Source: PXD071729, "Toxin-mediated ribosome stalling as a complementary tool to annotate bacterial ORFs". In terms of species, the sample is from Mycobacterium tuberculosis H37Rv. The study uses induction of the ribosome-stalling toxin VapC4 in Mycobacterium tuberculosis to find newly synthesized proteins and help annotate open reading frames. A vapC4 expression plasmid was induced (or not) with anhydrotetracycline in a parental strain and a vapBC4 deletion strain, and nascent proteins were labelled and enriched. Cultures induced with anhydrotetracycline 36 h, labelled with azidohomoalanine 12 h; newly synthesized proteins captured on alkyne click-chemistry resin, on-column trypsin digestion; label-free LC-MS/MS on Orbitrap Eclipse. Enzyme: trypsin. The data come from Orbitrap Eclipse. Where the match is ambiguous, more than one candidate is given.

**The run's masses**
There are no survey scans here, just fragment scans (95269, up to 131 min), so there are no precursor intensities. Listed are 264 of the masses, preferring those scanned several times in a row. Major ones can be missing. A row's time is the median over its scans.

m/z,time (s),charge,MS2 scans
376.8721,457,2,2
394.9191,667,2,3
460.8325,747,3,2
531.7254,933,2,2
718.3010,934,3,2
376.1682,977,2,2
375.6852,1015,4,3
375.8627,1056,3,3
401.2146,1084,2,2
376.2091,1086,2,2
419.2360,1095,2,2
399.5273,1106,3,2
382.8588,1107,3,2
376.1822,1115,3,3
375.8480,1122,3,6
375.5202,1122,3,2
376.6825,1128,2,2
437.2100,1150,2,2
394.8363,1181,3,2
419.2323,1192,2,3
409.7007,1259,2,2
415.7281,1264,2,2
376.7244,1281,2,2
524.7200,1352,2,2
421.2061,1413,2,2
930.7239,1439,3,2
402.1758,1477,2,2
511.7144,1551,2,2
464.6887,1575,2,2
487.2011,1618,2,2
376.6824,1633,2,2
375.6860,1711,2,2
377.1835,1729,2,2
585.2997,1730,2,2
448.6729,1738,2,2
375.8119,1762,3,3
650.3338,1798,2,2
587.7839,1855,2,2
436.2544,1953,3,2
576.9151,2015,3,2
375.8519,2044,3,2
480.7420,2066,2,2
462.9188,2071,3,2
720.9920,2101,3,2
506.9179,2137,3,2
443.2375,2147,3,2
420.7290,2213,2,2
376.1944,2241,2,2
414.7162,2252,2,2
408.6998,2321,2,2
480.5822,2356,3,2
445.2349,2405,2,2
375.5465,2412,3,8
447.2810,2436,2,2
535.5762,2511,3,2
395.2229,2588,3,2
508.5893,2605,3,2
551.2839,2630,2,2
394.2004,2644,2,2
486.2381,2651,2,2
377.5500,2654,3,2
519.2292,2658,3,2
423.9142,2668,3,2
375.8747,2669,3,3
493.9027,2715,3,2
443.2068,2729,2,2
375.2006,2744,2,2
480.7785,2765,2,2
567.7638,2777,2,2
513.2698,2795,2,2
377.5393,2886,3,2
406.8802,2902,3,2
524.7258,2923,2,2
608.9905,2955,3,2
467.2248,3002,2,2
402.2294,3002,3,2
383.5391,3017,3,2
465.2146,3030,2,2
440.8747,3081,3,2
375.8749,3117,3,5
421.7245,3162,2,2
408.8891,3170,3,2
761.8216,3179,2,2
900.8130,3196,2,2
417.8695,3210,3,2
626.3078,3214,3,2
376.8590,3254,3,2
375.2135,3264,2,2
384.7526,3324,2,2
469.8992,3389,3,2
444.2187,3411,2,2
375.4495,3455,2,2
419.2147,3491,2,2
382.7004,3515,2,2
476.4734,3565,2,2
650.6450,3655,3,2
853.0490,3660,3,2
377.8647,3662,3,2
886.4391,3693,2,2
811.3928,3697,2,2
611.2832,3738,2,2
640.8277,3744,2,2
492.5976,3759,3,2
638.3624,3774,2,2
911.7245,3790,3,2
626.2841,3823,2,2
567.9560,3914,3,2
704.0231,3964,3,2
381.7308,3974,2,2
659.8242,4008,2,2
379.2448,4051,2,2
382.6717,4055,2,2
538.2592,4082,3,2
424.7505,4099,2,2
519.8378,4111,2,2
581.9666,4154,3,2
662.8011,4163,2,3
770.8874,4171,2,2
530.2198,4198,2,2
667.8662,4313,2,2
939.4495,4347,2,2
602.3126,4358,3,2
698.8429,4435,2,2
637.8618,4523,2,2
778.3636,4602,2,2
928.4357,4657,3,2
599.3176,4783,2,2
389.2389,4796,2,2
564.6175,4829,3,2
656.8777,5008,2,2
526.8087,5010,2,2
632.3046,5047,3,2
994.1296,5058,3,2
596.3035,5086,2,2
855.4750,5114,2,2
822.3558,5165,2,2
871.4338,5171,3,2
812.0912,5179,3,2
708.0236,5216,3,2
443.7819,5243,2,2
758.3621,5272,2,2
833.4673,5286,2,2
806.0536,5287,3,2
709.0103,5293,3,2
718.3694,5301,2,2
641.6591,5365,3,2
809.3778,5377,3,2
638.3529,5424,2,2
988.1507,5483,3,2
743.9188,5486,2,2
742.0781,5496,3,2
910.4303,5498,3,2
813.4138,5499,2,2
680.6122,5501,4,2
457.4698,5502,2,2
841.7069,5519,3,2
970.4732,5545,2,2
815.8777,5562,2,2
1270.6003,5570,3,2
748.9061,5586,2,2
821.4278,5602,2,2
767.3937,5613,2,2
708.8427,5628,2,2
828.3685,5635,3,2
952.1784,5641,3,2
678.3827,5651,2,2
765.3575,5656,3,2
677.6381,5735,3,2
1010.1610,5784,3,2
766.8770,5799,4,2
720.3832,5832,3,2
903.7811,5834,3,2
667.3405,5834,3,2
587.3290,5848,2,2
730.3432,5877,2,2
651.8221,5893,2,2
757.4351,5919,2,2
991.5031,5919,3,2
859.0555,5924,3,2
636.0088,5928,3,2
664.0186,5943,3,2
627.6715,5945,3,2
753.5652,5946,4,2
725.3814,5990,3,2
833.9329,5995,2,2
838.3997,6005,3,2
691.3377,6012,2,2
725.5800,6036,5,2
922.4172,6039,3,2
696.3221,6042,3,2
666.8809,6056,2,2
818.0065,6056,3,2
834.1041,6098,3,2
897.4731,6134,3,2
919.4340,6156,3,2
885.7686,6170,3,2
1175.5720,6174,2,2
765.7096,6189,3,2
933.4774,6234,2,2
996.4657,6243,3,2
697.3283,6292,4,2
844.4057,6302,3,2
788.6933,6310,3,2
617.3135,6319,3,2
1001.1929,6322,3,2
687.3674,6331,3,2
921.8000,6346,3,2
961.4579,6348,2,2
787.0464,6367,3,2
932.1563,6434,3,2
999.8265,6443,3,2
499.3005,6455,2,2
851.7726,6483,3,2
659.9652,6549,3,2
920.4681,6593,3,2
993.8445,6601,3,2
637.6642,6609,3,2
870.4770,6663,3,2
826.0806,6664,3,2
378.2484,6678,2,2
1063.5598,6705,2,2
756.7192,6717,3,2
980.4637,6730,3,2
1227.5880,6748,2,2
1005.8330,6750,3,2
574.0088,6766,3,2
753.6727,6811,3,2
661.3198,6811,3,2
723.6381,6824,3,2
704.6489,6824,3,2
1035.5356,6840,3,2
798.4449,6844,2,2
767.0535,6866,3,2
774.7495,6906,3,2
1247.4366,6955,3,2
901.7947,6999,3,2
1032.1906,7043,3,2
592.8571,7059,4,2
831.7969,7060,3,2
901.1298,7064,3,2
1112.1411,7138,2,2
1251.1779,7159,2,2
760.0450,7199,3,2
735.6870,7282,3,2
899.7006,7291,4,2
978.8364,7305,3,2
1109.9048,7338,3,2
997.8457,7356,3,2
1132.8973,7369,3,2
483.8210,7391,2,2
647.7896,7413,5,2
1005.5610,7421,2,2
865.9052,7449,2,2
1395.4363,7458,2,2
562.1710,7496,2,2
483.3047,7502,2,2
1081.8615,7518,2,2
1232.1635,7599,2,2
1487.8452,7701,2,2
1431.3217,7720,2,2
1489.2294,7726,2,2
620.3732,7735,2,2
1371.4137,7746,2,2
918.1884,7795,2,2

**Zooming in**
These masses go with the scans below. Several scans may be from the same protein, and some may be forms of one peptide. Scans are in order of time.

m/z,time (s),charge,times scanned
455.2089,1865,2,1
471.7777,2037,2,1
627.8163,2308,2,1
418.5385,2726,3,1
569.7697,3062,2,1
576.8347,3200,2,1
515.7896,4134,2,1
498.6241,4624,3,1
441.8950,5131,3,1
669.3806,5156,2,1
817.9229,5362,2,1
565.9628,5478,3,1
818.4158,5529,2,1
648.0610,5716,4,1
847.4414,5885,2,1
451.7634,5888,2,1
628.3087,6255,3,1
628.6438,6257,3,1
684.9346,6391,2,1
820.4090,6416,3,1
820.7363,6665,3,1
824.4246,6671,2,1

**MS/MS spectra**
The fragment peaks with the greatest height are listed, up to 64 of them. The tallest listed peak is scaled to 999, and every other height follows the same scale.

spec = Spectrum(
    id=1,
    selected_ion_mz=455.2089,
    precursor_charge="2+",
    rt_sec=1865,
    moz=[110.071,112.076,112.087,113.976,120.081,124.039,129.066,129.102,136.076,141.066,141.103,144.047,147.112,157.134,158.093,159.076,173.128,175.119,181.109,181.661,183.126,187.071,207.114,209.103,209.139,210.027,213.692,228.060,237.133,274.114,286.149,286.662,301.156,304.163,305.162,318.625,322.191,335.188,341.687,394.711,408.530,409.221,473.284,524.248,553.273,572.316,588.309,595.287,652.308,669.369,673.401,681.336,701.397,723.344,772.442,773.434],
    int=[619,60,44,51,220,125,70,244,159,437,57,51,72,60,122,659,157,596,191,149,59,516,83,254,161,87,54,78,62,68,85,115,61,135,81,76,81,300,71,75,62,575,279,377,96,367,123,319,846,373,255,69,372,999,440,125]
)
Candidates:
  GEAGADSFR - 99%
From: ESX-3 secretion system protein EccC3 (eccC3, P9WNA9)
Annotation: imm R-NH3 112.09, imm F 120.08, AG internal 129.07, y1-NH3 158.09, a2 159.08, y1 175.12, b2 187.07, y2-NH3 305.16, y2 322.19, y3 409.22, y4 524.25, y5 595.29, y6 652.31, y7 723.34

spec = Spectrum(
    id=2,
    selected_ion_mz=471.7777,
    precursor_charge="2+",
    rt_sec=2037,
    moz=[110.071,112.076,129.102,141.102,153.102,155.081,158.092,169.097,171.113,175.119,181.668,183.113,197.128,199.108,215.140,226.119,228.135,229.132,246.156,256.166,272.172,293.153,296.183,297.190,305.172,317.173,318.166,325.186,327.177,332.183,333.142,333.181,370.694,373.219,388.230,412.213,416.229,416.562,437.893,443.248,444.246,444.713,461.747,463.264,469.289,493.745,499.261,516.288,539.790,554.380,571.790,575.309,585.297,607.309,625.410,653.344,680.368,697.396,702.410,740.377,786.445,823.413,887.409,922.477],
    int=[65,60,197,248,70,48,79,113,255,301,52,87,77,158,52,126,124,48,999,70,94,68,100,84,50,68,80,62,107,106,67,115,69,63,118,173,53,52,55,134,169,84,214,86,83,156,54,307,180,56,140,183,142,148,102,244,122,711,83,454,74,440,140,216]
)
Candidates:
  RGAAIIDAR - 99%
From: Malate dehydrogenase (mdh, P9WK13)
Annotation: y1-NH3 158.09, y1 175.12, y2-NH3 229.13, y2 246.16, AAI internal 256.17, precursor-NH3^2 463.26, b5 469.29, b7-NH3 680.37, b7 697.40, y8 786.45
Probable second peptide in the scan: TPAGVVM[Oxidation]SHQNVR, 3+, precursor 471.24. Ions: b2 199.11, y3 388.23, y4 516.29, y5 653.34, y6 740.38

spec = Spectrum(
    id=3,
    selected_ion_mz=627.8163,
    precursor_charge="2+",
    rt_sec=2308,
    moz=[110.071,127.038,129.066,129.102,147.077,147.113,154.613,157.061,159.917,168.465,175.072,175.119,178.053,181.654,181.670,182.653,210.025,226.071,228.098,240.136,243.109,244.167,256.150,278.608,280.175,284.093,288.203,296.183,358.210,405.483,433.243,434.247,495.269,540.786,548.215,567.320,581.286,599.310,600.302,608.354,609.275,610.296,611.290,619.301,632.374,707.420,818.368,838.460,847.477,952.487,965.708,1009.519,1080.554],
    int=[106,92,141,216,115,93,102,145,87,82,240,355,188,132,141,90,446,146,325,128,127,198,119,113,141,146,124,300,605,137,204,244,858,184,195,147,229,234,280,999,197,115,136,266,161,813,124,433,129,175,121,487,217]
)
Candidates:
  SSAGNMVIHGGPK - 99%
From: ESX-3 secretion system protein EccC3 (eccC3, P9WNA9)
Annotation: imm H 110.07, AG internal 129.07, y1-H2O 129.10, a2 147.08, y1 147.11, b2-H2O 157.06, b2 175.07, b3-H2O 228.10, AGN internal 243.11, y2 244.17, y4 358.21, y5 495.27, y11^2 540.79, b6 548.22, y6 608.35, precursor-NH3^2 619.30, y7 707.42, y8 838.46, y10 1009.52, y11 1080.55

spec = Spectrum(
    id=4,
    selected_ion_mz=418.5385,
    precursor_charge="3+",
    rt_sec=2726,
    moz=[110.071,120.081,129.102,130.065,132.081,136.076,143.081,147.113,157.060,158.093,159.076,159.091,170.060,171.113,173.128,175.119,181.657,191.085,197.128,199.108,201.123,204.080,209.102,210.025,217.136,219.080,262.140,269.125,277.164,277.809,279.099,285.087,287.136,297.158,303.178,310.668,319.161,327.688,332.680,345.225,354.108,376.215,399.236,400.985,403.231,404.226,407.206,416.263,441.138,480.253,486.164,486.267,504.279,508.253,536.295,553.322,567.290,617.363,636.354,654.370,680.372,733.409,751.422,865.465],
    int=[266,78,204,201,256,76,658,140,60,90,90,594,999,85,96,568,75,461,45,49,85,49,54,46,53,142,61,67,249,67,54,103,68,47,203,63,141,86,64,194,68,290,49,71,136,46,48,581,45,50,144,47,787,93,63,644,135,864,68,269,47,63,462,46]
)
Candidates:
  WDSNPTHAGLR - 99%
From: ESX-3 secretion system protein EccC3 (eccC3, P9WNA9)
Annotation: imm H 110.07, y1-NH3 158.09, imm W 159.09, y1 175.12, y5^2 277.16, y6^2 327.69, y3 345.23, y7^2 376.22, y4-NH3 399.24, PTHA internal 407.21, y4 416.26, b4-NH3 486.16, y5-NH3 536.30, y5 553.32, y6-H2O 636.35, y6 654.37, y7-H2O 733.41, y7 751.42, y8 865.47

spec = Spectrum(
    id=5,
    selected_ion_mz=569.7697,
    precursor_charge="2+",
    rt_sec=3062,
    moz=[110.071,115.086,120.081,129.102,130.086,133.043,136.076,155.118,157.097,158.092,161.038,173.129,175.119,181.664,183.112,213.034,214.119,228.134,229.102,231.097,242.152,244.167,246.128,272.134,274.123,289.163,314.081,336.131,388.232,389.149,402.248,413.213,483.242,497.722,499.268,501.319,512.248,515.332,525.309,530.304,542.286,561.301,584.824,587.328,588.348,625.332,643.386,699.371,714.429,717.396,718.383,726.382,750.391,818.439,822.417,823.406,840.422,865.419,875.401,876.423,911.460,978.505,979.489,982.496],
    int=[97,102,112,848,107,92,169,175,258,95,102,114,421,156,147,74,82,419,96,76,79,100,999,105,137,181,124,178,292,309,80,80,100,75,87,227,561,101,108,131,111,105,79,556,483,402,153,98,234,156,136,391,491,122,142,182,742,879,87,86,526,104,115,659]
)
Candidates:
  C[Carbamidomethyl]LDYGGGQLR - 99%
From: ESX-3 secretion system protein EccC3 (eccC3, P9WNA9)
Annotation: a1 133.04, imm Y 136.08, y1-NH3 158.09, y1 175.12, a2 246.13, b2 274.12, b3 389.15, y5 530.30, y6 587.33, y7 750.39, y8 865.42, y9 978.51

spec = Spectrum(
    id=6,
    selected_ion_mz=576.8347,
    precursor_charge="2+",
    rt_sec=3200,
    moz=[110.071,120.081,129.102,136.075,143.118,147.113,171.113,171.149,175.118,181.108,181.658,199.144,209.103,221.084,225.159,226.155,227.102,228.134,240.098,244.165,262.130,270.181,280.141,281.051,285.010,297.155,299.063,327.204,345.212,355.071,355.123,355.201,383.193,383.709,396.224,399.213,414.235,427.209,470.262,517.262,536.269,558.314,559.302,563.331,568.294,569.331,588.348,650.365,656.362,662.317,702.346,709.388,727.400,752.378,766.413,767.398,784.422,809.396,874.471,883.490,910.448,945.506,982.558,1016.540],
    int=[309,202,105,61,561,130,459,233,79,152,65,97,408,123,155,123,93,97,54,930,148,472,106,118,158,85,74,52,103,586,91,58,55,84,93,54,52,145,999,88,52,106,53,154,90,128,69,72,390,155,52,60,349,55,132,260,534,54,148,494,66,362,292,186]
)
Candidates:
  AVVVQSVPEPK - 99%
From: ESX-3 secretion system protein EccC3 (eccC3, P9WNA9)
Annotation: y1-H2O 129.10, a2 143.12, y1 147.11, b2 171.11, VV-CO internal 171.15, VV internal 199.14, y2-H2O 226.16, PE internal 227.10, VQ internal 228.13, y2 244.17, b3 270.18, VVQ internal 327.20, y3-H2O 355.20, y7-H2O^2 383.71, VVQS internal 414.24, y4 470.26, y5 569.33, y6 656.36, y7-H2O 766.41, y7-NH3 767.40, y7 784.42, y8 883.49, y9 982.56
Probable second peptide in the scan: HAAFPIGDTPK, 2+, precursor 577.30. Ions: b2 209.10, b3 280.14, y3 345.21, b4 427.21, y5 517.26, y7 727.40, b8 809.40, y8 874.47, b9 910.45, y9 945.51, y10 1016.54

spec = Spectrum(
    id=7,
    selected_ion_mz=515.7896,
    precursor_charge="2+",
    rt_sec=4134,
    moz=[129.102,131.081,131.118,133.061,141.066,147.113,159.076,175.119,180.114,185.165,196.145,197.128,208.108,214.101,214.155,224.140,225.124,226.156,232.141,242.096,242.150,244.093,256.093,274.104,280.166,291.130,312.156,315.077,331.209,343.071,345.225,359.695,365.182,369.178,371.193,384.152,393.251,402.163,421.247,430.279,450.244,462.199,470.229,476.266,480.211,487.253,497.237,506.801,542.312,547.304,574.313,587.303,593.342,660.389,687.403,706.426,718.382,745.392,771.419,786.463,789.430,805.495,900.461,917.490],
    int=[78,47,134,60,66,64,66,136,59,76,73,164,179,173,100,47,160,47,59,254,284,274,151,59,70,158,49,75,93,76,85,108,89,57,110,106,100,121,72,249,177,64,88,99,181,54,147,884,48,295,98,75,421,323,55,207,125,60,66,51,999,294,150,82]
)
Candidates:
  LQEIAMGIR - 99%
From: Cytochrome bc1 complex Rieske iron-sulfur subunit (qcrA, P9WH23)
Annotation: y1 175.12, a2 214.16, b2-H2O 224.14, b2-NH3 225.12, b2 242.15, y3 345.23, b3 371.19, y8-H2O^2 450.24, y4 476.27, y5 547.30, y6 660.39, y7-H2O 771.42, y7 789.43, y8-NH3 900.46, y8 917.49
Probable second peptide in the scan: QPVLYVVGR, 2+, precursor 515.81. Ions: y2 232.14, y3 331.21, y4 430.28, y5 593.34, y6 706.43, y7 805.50

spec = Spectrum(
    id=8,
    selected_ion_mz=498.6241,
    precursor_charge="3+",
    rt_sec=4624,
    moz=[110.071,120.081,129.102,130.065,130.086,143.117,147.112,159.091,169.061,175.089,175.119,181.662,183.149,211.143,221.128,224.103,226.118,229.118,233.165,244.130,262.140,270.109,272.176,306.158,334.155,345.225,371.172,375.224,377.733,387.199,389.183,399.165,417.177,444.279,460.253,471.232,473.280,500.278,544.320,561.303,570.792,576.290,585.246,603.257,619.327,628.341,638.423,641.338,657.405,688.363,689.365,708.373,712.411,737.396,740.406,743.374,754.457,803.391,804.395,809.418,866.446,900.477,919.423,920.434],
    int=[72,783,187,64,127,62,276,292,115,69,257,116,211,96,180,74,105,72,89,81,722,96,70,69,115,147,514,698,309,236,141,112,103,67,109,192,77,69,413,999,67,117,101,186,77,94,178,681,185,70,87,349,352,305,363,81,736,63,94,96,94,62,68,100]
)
Candidates:
  RADQLGVPLAQIGR - 99%
From: Conserved protein (Rv3850, P96227)
Annotation: y1 175.12, y3 345.23, y7^2 377.73, b4 471.23, y4 473.28, y5 544.32, b6 641.34, y6 657.41, a7 712.41, b7 740.41, y7 754.46
Probable second peptide in the scan: EGTFWLDK, 2+, precursor 498.25. Ions: y1 147.11, y2 262.14, y3 375.22, y4 561.30, y5 708.37, y6 809.42, y7 866.45

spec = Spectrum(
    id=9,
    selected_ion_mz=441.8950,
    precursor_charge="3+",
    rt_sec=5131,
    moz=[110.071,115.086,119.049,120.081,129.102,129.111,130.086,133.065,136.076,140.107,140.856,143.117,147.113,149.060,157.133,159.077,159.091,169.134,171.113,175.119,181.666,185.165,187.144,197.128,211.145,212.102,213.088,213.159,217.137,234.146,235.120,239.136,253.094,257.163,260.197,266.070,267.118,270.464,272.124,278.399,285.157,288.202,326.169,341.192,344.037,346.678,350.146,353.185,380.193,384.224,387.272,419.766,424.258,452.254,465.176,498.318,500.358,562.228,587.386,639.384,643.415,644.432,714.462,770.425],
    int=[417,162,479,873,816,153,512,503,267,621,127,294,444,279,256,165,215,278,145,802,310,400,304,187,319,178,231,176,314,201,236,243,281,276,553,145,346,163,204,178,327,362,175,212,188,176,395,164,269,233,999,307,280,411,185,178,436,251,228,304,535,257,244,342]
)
Candidates:
  DPHDPDFLVLR - 99%
From: ESX-3 secretion system protein EccC3 (eccC3, P9WNA9)
Annotation: imm H 110.07, imm F 120.08, y1 175.12, b2 213.09, y2 288.20, b3 350.15, y3 387.27, b4 465.18, y4 500.36, b5 562.23

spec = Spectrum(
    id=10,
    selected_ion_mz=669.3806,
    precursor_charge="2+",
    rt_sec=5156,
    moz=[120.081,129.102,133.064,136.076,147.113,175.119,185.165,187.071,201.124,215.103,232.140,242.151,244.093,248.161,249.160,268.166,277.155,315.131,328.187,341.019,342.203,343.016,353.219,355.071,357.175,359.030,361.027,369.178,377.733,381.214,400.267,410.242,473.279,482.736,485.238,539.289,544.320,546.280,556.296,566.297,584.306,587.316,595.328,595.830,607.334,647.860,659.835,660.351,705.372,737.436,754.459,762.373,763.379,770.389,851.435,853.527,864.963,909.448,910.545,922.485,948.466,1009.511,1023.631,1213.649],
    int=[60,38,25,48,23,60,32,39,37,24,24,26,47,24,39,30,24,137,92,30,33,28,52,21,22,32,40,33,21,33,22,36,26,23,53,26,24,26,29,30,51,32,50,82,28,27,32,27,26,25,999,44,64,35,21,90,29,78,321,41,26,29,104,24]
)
Against scan 8, the neutral mass is about 156.10 Da lighter. Recurring here: that scan's y1, y4, y5, y7 and y7^2. Shifted by that mass: that scan's b4 to 315.13 (b3 here), b6 to 485.24 (b5 here), b7 to 584.31 (b6 here).
Candidates:
  ADQLGVPLAQIGR - 99%
From: Conserved protein (Rv3850, P96227)
Annotation: y1 175.12, b2 187.07, y2 232.14, QL internal 242.15, DQ internal 244.09, b3 315.13, DQL internal 357.18, y7^2 377.73, PLAQ internal 410.24, y4 473.28, b5 485.24, y5 544.32, b6-H2O 566.30, b6 584.31, y7-NH3 737.44, y7 754.46, y8 853.53, y9 910.55, y10 1023.63

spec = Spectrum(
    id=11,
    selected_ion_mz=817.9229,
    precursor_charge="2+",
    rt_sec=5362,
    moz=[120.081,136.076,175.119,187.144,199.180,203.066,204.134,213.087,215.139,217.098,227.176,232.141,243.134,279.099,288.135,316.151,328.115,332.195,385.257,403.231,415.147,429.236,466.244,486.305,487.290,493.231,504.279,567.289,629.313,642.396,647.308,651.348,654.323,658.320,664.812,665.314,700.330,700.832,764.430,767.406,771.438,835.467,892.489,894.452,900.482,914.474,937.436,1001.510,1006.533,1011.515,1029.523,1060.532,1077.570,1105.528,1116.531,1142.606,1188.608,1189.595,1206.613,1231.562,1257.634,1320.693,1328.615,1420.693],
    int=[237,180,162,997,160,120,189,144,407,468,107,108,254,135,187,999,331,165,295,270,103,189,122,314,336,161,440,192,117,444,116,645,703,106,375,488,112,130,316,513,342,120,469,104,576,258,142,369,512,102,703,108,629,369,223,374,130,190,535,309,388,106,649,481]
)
Candidates:
  SDLLEANGAIFTAQGK - 99%
From: Malate dehydrogenase (mdh, P9WK13)
Annotation: imm F 120.08, b2 203.07, y2 204.13, b3 316.15, y3 332.20, y4 403.23, b4 429.24, y5 504.28, b6 629.31, y6 651.35, y7 764.43, y8 835.47, y9 892.49, y10 1006.53, y11-NH3 1060.53, y11 1077.57, y12-H2O 1188.61, y12-NH3 1189.60, y12 1206.61
Probable second peptide in the scan: FSAPDDSFLSTAYGR, 2+, precursor 817.38. Ions: y1 175.12, y2 232.14, y4 466.24, y5 567.29, y6 654.32, y7 767.41, y8 914.47, y9 1001.51, y10 1116.53, y11 1231.56, y12 1328.62

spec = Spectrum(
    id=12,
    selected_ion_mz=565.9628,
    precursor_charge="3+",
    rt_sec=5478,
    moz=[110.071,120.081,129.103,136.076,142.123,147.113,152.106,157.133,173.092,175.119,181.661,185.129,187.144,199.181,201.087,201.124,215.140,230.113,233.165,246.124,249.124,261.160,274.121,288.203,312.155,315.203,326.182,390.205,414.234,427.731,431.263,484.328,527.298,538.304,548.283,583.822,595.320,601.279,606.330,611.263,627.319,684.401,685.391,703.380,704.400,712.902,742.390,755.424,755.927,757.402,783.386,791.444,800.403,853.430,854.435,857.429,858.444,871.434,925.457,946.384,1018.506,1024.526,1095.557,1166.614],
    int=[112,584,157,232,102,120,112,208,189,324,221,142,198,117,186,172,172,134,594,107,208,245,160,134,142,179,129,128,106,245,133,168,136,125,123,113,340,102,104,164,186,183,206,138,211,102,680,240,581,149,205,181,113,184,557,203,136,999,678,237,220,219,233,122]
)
Candidates:
  LTDLSAAVAAAEHMPAK - 99%
From: Conserved protein (Rv3850, P96227)
Annotation: imm H 110.07, y1-H2O 129.10, y1 147.11, a2 187.14, y2-NH3 201.12, b2 215.14, SAA internal 230.11, b3-H2O 312.16, y3 315.20, y11^2 548.28, y13^2 627.32, y7 783.39, y8 854.44, y9 925.46, y10 1024.53, y11 1095.56, y12 1166.61
Probable second peptide in the scan: LFEFGTVYR, 2+, precursor 566.29. Ions: y1 175.12, b2 261.16, b3 390.21, y5 595.32, y6 742.39, y7 871.43, y8 1018.51

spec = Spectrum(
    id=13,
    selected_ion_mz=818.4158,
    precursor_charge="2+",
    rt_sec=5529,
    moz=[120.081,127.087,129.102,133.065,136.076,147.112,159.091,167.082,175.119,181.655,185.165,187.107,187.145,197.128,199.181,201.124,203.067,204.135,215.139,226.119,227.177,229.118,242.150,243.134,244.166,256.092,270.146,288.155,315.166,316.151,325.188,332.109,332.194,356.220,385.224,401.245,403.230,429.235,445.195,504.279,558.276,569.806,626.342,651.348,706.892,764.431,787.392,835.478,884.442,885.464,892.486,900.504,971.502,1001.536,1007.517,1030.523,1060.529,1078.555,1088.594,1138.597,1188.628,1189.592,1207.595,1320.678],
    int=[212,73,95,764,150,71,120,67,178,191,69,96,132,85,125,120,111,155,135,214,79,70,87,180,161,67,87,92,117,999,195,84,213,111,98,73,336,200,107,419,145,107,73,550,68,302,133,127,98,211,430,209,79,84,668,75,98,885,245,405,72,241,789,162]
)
Against scan 11, this peptide measures about 0.99 Da heavier. Shared peaks include scan 11's b4, y2, y3, y4, y5, y6, y7 and y9. Moved by the same mass: that scan's y10 to 1007.52, y11 to 1078.56, y12 to 1207.60.
Candidates:
  SDLLEAN[Deamidated]GAIFTAQGK - 99%
From: Malate dehydrogenase (mdh, P9WK13)
Annotation: imm F 120.08, y1-H2O 129.10, y1 147.11, y2-NH3 187.11, LL-CO internal 199.18, DL-CO internal 201.12, b2 203.07, y2 204.14, LE-CO internal 215.14, LL internal 227.18, DL internal 229.12, GAI internal 242.15, LE internal 243.13, a3 288.16, y3-NH3 315.17, b3 316.15, y3 332.19, LLE internal 356.22, y4 403.23, b4 429.24, y5 504.28, b5 558.28, y6 651.35, y7 764.43, y9 892.49, y10 1007.52, y11 1078.56, y12-H2O 1189.59, y12 1207.60, y13 1320.68

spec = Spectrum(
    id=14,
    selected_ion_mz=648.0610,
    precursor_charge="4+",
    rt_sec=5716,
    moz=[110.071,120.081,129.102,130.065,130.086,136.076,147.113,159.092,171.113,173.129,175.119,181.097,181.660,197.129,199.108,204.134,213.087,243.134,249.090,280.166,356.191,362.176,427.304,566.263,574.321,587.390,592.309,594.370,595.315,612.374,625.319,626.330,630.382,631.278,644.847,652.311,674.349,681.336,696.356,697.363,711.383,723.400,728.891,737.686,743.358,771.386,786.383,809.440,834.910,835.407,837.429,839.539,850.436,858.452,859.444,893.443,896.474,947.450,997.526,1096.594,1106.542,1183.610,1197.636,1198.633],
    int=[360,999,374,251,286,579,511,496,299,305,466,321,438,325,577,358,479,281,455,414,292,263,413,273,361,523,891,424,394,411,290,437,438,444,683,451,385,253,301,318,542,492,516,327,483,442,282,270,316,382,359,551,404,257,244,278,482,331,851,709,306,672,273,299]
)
Candidates:
  M[Oxidation]TIWGNHSATQYPDLFHAEVAGK - 90%
From: Malate dehydrogenase (mdh, P9WK13)
Annotation: imm H 110.07, imm F 120.08, y1-H2O 129.10, y1-NH3 130.09, imm Y 136.08, y1 147.11, imm W 159.09, y2 204.13, b2 249.09, y7^2 356.19, b3 362.18, y6 574.32, y11^2 592.31, y19^3 681.34, y7 711.38, y20^3 743.36, y8 858.45, y11 1183.61

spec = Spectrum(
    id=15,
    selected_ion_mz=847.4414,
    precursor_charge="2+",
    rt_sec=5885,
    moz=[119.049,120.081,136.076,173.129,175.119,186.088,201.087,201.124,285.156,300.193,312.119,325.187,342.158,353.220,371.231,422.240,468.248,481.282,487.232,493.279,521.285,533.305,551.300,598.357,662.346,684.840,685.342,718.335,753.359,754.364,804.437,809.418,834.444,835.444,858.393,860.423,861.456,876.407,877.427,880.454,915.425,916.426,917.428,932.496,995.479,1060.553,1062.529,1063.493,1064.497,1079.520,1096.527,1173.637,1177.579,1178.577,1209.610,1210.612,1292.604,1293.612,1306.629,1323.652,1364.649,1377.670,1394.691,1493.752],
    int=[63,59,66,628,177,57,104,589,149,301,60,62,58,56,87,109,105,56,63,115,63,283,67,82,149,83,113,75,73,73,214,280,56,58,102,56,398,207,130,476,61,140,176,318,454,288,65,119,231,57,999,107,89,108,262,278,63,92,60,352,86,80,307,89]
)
Candidates:
  TVVANLTDAFEGSTIR - 99%
From: Cytochrome bc1 complex Rieske iron-sulfur subunit (qcrA, P9WH23)
Annotation: imm F 120.08, a2 173.13, y1 175.12, AN internal 186.09, b2 201.12, VAN internal 285.16, b3 300.19, b4-H2O 353.22, b4 371.23, b5-NH3 468.25, y5 533.31, b6 598.36, y6 662.35, y7 809.42, y8 880.45, y9 995.48, y10 1096.53, y11 1209.61, y11 iso1 1210.61, y12-NH3 1306.63, y12 1323.65, y13-NH3 1377.67, y13 1394.69, y14 1493.75
Probable second peptide in the scan: GFHVNYSAPPLNAIQAGPSVQFAR, 3+, precursor 847.77. Ions: b3 342.16, y4 521.29, b6 718.34, y7 804.44, y8 861.46, b8 876.41, y9 932.50, y10 1060.55, y11 1173.64

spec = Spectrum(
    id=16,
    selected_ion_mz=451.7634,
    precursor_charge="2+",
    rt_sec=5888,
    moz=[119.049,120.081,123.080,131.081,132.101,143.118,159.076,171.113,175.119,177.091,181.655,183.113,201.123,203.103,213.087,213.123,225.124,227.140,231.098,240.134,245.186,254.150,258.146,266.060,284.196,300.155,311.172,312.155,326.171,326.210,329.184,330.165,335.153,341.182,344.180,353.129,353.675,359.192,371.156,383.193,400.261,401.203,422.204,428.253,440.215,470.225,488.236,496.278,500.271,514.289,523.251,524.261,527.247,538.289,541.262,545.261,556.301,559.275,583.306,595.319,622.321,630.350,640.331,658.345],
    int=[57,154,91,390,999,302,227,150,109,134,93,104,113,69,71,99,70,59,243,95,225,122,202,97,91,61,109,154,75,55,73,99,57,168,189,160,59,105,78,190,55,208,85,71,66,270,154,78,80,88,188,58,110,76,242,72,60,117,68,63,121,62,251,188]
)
Candidates:
  SAVTELGLI - 99%
From: Malate dehydrogenase (mdh, P9WK13)
Annotation: a2 131.08, y1 132.10, b2 159.08, b3-H2O 240.13, y2 245.19, b3 258.15, y3-H2O 284.20, ELG internal 300.16, VTE-H2O internal 312.16, TEL-H2O internal 326.17, VTE internal 330.17, b4-H2O 341.18, TEL internal 344.18, b4 359.19, AVTE internal 401.20, b5-H2O 470.23, b5 488.24, b6-H2O 583.31, a7 630.35, b7-H2O 640.33, b7 658.35

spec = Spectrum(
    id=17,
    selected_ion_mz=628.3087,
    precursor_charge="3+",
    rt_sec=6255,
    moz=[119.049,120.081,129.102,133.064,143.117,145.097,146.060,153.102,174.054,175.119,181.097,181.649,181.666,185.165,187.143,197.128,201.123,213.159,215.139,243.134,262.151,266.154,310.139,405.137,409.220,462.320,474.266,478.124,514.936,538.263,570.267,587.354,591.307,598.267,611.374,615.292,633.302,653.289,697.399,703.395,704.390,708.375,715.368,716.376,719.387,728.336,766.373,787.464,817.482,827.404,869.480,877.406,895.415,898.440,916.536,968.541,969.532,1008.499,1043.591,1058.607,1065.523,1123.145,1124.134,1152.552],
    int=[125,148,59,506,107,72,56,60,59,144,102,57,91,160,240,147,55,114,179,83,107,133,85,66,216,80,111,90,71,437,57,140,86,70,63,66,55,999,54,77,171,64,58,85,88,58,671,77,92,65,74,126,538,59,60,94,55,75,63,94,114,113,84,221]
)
Candidates:
  GGN[Deamidated]WTIVSGLEIDEFSR with an M+2 precursor - 90%
From: Malate dehydrogenase (mdh, P9WK13)
Annotation: imm F 120.08, y1 175.12, IV-CO internal 185.17, TI-CO internal 187.14, TI-H2O internal 197.13, IV internal 213.16, TI internal 215.14, LE internal 243.13, y2 262.15, y3 409.22, y4 538.26, y5 653.29, y6 766.37, y7-H2O 877.41, y7 895.42, y8 1008.50, y9 1065.52, y10 1152.55

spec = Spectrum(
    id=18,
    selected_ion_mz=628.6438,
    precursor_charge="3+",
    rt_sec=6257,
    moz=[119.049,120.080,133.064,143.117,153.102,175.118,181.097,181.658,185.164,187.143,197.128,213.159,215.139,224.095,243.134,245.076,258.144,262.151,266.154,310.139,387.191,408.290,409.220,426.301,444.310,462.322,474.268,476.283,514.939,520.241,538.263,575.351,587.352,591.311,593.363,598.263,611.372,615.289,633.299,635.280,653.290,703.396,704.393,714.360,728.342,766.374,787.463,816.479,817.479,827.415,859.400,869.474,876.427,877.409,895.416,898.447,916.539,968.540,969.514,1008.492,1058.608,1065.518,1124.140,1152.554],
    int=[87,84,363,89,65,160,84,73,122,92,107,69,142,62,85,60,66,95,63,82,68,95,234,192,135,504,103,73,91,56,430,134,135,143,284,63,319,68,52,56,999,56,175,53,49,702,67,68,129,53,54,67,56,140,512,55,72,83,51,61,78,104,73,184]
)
Candidates:
  GGNW[Trp->Kynurenin]TIVSGLEIDEFSR - 80%
  something unlisted - 20%
From: Malate dehydrogenase (mdh, P9WK13), if the peptide is right
Annotation: imm F 120.08, y1 175.12, IV-CO internal 185.16, TI-CO internal 187.14, TI-H2O internal 197.13, IV internal 213.16, TI internal 215.14, LE internal 243.13, DE internal 245.08, SGL internal 258.14, y2 262.15, SGLE internal 387.19, y3 409.22, y4 538.26, b6-H2O 615.29, b6 633.30, y5-H2O 635.28, y5 653.29, b7-H2O 714.36, y6 766.37, b9-NH3 859.40, b9 876.43, y7-H2O 877.41, y7 895.42, y8 1008.49, y9 1065.52, y10 1152.55

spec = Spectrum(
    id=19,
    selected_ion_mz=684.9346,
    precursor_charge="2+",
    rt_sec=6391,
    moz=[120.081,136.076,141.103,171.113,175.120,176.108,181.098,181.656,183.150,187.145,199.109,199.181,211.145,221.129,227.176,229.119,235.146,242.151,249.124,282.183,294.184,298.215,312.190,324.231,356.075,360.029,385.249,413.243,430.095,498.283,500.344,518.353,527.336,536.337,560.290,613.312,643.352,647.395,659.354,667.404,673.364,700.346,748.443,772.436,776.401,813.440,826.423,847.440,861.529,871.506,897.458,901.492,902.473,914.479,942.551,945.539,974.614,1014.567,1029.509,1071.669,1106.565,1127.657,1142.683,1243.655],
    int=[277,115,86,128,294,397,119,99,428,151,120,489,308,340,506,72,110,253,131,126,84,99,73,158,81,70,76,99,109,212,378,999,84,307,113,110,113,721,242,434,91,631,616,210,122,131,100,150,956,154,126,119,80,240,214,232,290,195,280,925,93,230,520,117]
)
Candidates:
  LLAPILTPVIYR - 99%
From: Conserved protein (Rv3850, P96227)
Annotation: imm Y 136.08, y1 175.12, a2 199.18, b2 227.18, LAP internal 282.18, b3 298.22, PIL internal 324.23, y9-H2O^2 527.34, y9^2 536.34, y5 647.40, y6 748.44, y7 861.53, y8 974.61, y9 1071.67
Probable second peptide in the scan: IISLAVLGLDAAGR, 2+, precursor 684.92. Ions: y7 659.35, y8 772.44, y9 871.51, y10 942.55

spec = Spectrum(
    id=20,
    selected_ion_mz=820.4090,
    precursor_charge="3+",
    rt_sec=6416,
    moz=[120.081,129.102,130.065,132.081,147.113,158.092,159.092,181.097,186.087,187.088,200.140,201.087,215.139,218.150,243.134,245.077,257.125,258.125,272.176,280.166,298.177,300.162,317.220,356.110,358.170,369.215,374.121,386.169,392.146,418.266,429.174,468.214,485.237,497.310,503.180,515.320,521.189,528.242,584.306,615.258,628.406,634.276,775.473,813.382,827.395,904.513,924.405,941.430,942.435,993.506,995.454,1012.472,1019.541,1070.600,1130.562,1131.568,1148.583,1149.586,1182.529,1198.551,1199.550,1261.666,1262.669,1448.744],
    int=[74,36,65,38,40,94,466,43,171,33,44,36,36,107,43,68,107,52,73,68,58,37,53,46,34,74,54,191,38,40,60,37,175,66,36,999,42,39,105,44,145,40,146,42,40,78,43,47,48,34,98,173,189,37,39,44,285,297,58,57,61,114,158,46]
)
Candidates:
  NAAEVVNDQAWIEDEFIPTVAK - 99%
From: Malate dehydrogenase (mdh, P9WK13)
Annotation: imm F 120.08, y1-H2O 129.10, y1 147.11, a2 158.09, imm W 159.09, b2 186.09, y2-H2O 200.14, AE internal 201.09, IE-CO internal 215.14, y2 218.15, IE internal 243.13, ED internal 245.08, b3 257.13, AW internal 258.13, PTV-H2O internal 280.17, PTV internal 298.18, y3 317.22, EDE-H2O internal 356.11, a4 358.17, PTVA internal 369.22, EDE internal 374.12, b4 386.17, DEF internal 392.15, y4 418.27, NDQA internal 429.17, b5-NH3 468.21, b5 485.24, y5-H2O 497.31, y5 515.32, EDEF internal 521.19, b6 584.31, y6 628.41, y7 775.47, b8 813.38, y8 904.51, b9-NH3 924.41, b9 941.43, b9 iso1 942.44, b10-NH3 995.45, b10 1012.47, y9 1019.54, y10-NH3 1131.57, y10 1148.58, y10 iso1 1149.59, b11 1198.55, b11 iso1 1199.55, y11 1261.67, y11 iso1 1262.67

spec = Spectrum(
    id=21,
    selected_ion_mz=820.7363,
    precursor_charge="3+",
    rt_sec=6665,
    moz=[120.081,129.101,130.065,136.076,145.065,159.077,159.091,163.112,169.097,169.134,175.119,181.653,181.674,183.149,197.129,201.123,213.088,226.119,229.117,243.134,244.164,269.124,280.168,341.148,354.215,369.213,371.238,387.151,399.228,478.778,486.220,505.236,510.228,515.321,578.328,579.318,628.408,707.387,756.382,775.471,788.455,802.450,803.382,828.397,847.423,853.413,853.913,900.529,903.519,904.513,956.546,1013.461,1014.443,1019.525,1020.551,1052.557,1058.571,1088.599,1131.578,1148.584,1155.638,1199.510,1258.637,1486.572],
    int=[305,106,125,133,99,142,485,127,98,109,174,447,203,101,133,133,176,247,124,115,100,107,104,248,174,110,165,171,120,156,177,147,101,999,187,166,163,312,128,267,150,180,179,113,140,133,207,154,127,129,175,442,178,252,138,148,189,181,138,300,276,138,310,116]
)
Relative to scan 20, the neutral mass is about 0.98 Da heavier. Recurring here: scan 20's y5, y6, y7, y8, y9 and y10. Shifted by that mass: that scan's b4 to 387.15, b5 to 486.22, b10 to 1013.46.
Candidates:
  N[Deamidated]AAEVVNDQAWIEDEFIPTVAK - 85%
  something unlisted - 15%
From: Malate dehydrogenase (mdh, P9WK13)
Annotation: imm F 120.08, y1-H2O 129.10, a2 159.08, imm W 159.09, y2-NH3 201.12, PTVA internal 369.21, b4 387.15, b5 486.22, y5 515.32, y6 628.41, y7 775.47, y8 904.51, b10 1013.46, y9 1019.53, y10-NH3 1131.58, y10 1148.58

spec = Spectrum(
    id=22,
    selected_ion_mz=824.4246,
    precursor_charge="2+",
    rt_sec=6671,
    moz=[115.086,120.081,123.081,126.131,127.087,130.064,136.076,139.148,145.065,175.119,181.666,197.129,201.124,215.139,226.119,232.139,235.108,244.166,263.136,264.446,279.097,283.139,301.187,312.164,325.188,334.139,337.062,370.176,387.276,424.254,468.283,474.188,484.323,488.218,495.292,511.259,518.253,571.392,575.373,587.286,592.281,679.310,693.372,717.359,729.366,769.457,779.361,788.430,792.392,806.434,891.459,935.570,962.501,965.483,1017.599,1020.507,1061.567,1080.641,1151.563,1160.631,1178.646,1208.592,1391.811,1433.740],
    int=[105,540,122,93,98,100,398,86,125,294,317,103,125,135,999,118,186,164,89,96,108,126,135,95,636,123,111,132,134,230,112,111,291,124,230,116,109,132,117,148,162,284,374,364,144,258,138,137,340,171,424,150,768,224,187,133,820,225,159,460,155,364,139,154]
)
Candidates:
  DFPQVVAVISNMAEK - 99%
From: ESX-3 secretion system protein EccC3 (eccC3, P9WNA9)
Annotation: imm F 120.08, a2 235.11, PQV internal 325.19, PQVV internal 424.25, b4 488.22, PQVVA internal 495.29, b5 587.29, y5 592.28, y6 679.31, y13^2 693.37, y7 792.39, y8 891.46, y9 962.50, y10 1061.57, y11 1160.63

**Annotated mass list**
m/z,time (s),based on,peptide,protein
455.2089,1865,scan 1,GEAGADSFR,eccC3
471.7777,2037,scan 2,RGAAIIDAR,mdh
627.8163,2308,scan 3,SSAGNMVIHGGPK,eccC3
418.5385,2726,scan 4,WDSNPTHAGLR,eccC3
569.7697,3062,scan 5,C[Carbamidomethyl]LDYGGGQLR,eccC3
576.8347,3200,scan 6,AVVVQSVPEPK,eccC3
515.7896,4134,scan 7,LQEIAMGIR,qcrA
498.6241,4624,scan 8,RADQLGVPLAQIGR,Conserved protein (P96227)
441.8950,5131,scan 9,DPHDPDFLVLR,eccC3
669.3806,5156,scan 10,ADQLGVPLAQIGR,Conserved protein (P96227)
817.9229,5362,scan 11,SDLLEANGAIFTAQGK,mdh
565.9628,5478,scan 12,LTDLSAAVAAAEHMPAK,Conserved protein (P96227)
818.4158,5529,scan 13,SDLLEAN[Deamidated]GAIFTAQGK,mdh
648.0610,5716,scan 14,M[Oxidation]TIWGNHSATQYPDLFHAEVAGK,mdh
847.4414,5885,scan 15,TVVANLTDAFEGSTIR,qcrA
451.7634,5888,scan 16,SAVTELGLI,mdh
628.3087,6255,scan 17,GGN[Deamidated]WTIVSGLEIDEFSR with an M+2 precursor,mdh
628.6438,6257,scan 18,GGNW[Trp->Kynurenin]TIVSGLEIDEFSR (uncertain),"mdh, if the peptide is right"
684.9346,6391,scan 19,LLAPILTPVIYR,Conserved protein (P96227)
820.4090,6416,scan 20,NAAEVVNDQAWIEDEFIPTVAK,mdh
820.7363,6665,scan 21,N[Deamidated]AAEVVNDQAWIEDEFIPTVAK,mdh
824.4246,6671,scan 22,DFPQVVAVISNMAEK,eccC3

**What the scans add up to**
- Scans 1, 3, 4, 5, 6, 9 and 22: 7 peptides of ESX-3 secretion system protein EccC3 (eccC3, P9WNA9). These scans cover residues 149-159, 400-410, 514-537, 713-723, 820-832 and 859-868 of its 1330 residues.
- Scans 2, 11, 13, 14, 16, 17, 20 and 21: 6 peptides of Malate dehydrogenase (mdh, P9WK13). These scans cover residues 100-115, 182-235, 290-306 and 321-329 of its 329 residues. Scan 18 may belong here too.
- Scans 7 and 15: 2 peptides of Cytochrome bc1 complex Rieske iron-sulfur subunit (qcrA, P9WH23). These scans cover residues 183-198 and 308-316 of its 429 residues.
- Scans 8, 10, 12 and 19: 4 peptides of Conserved protein (Rv3850, P96227). These scans cover residues 95-106, 119-132 and 175-191 of its 218 residues.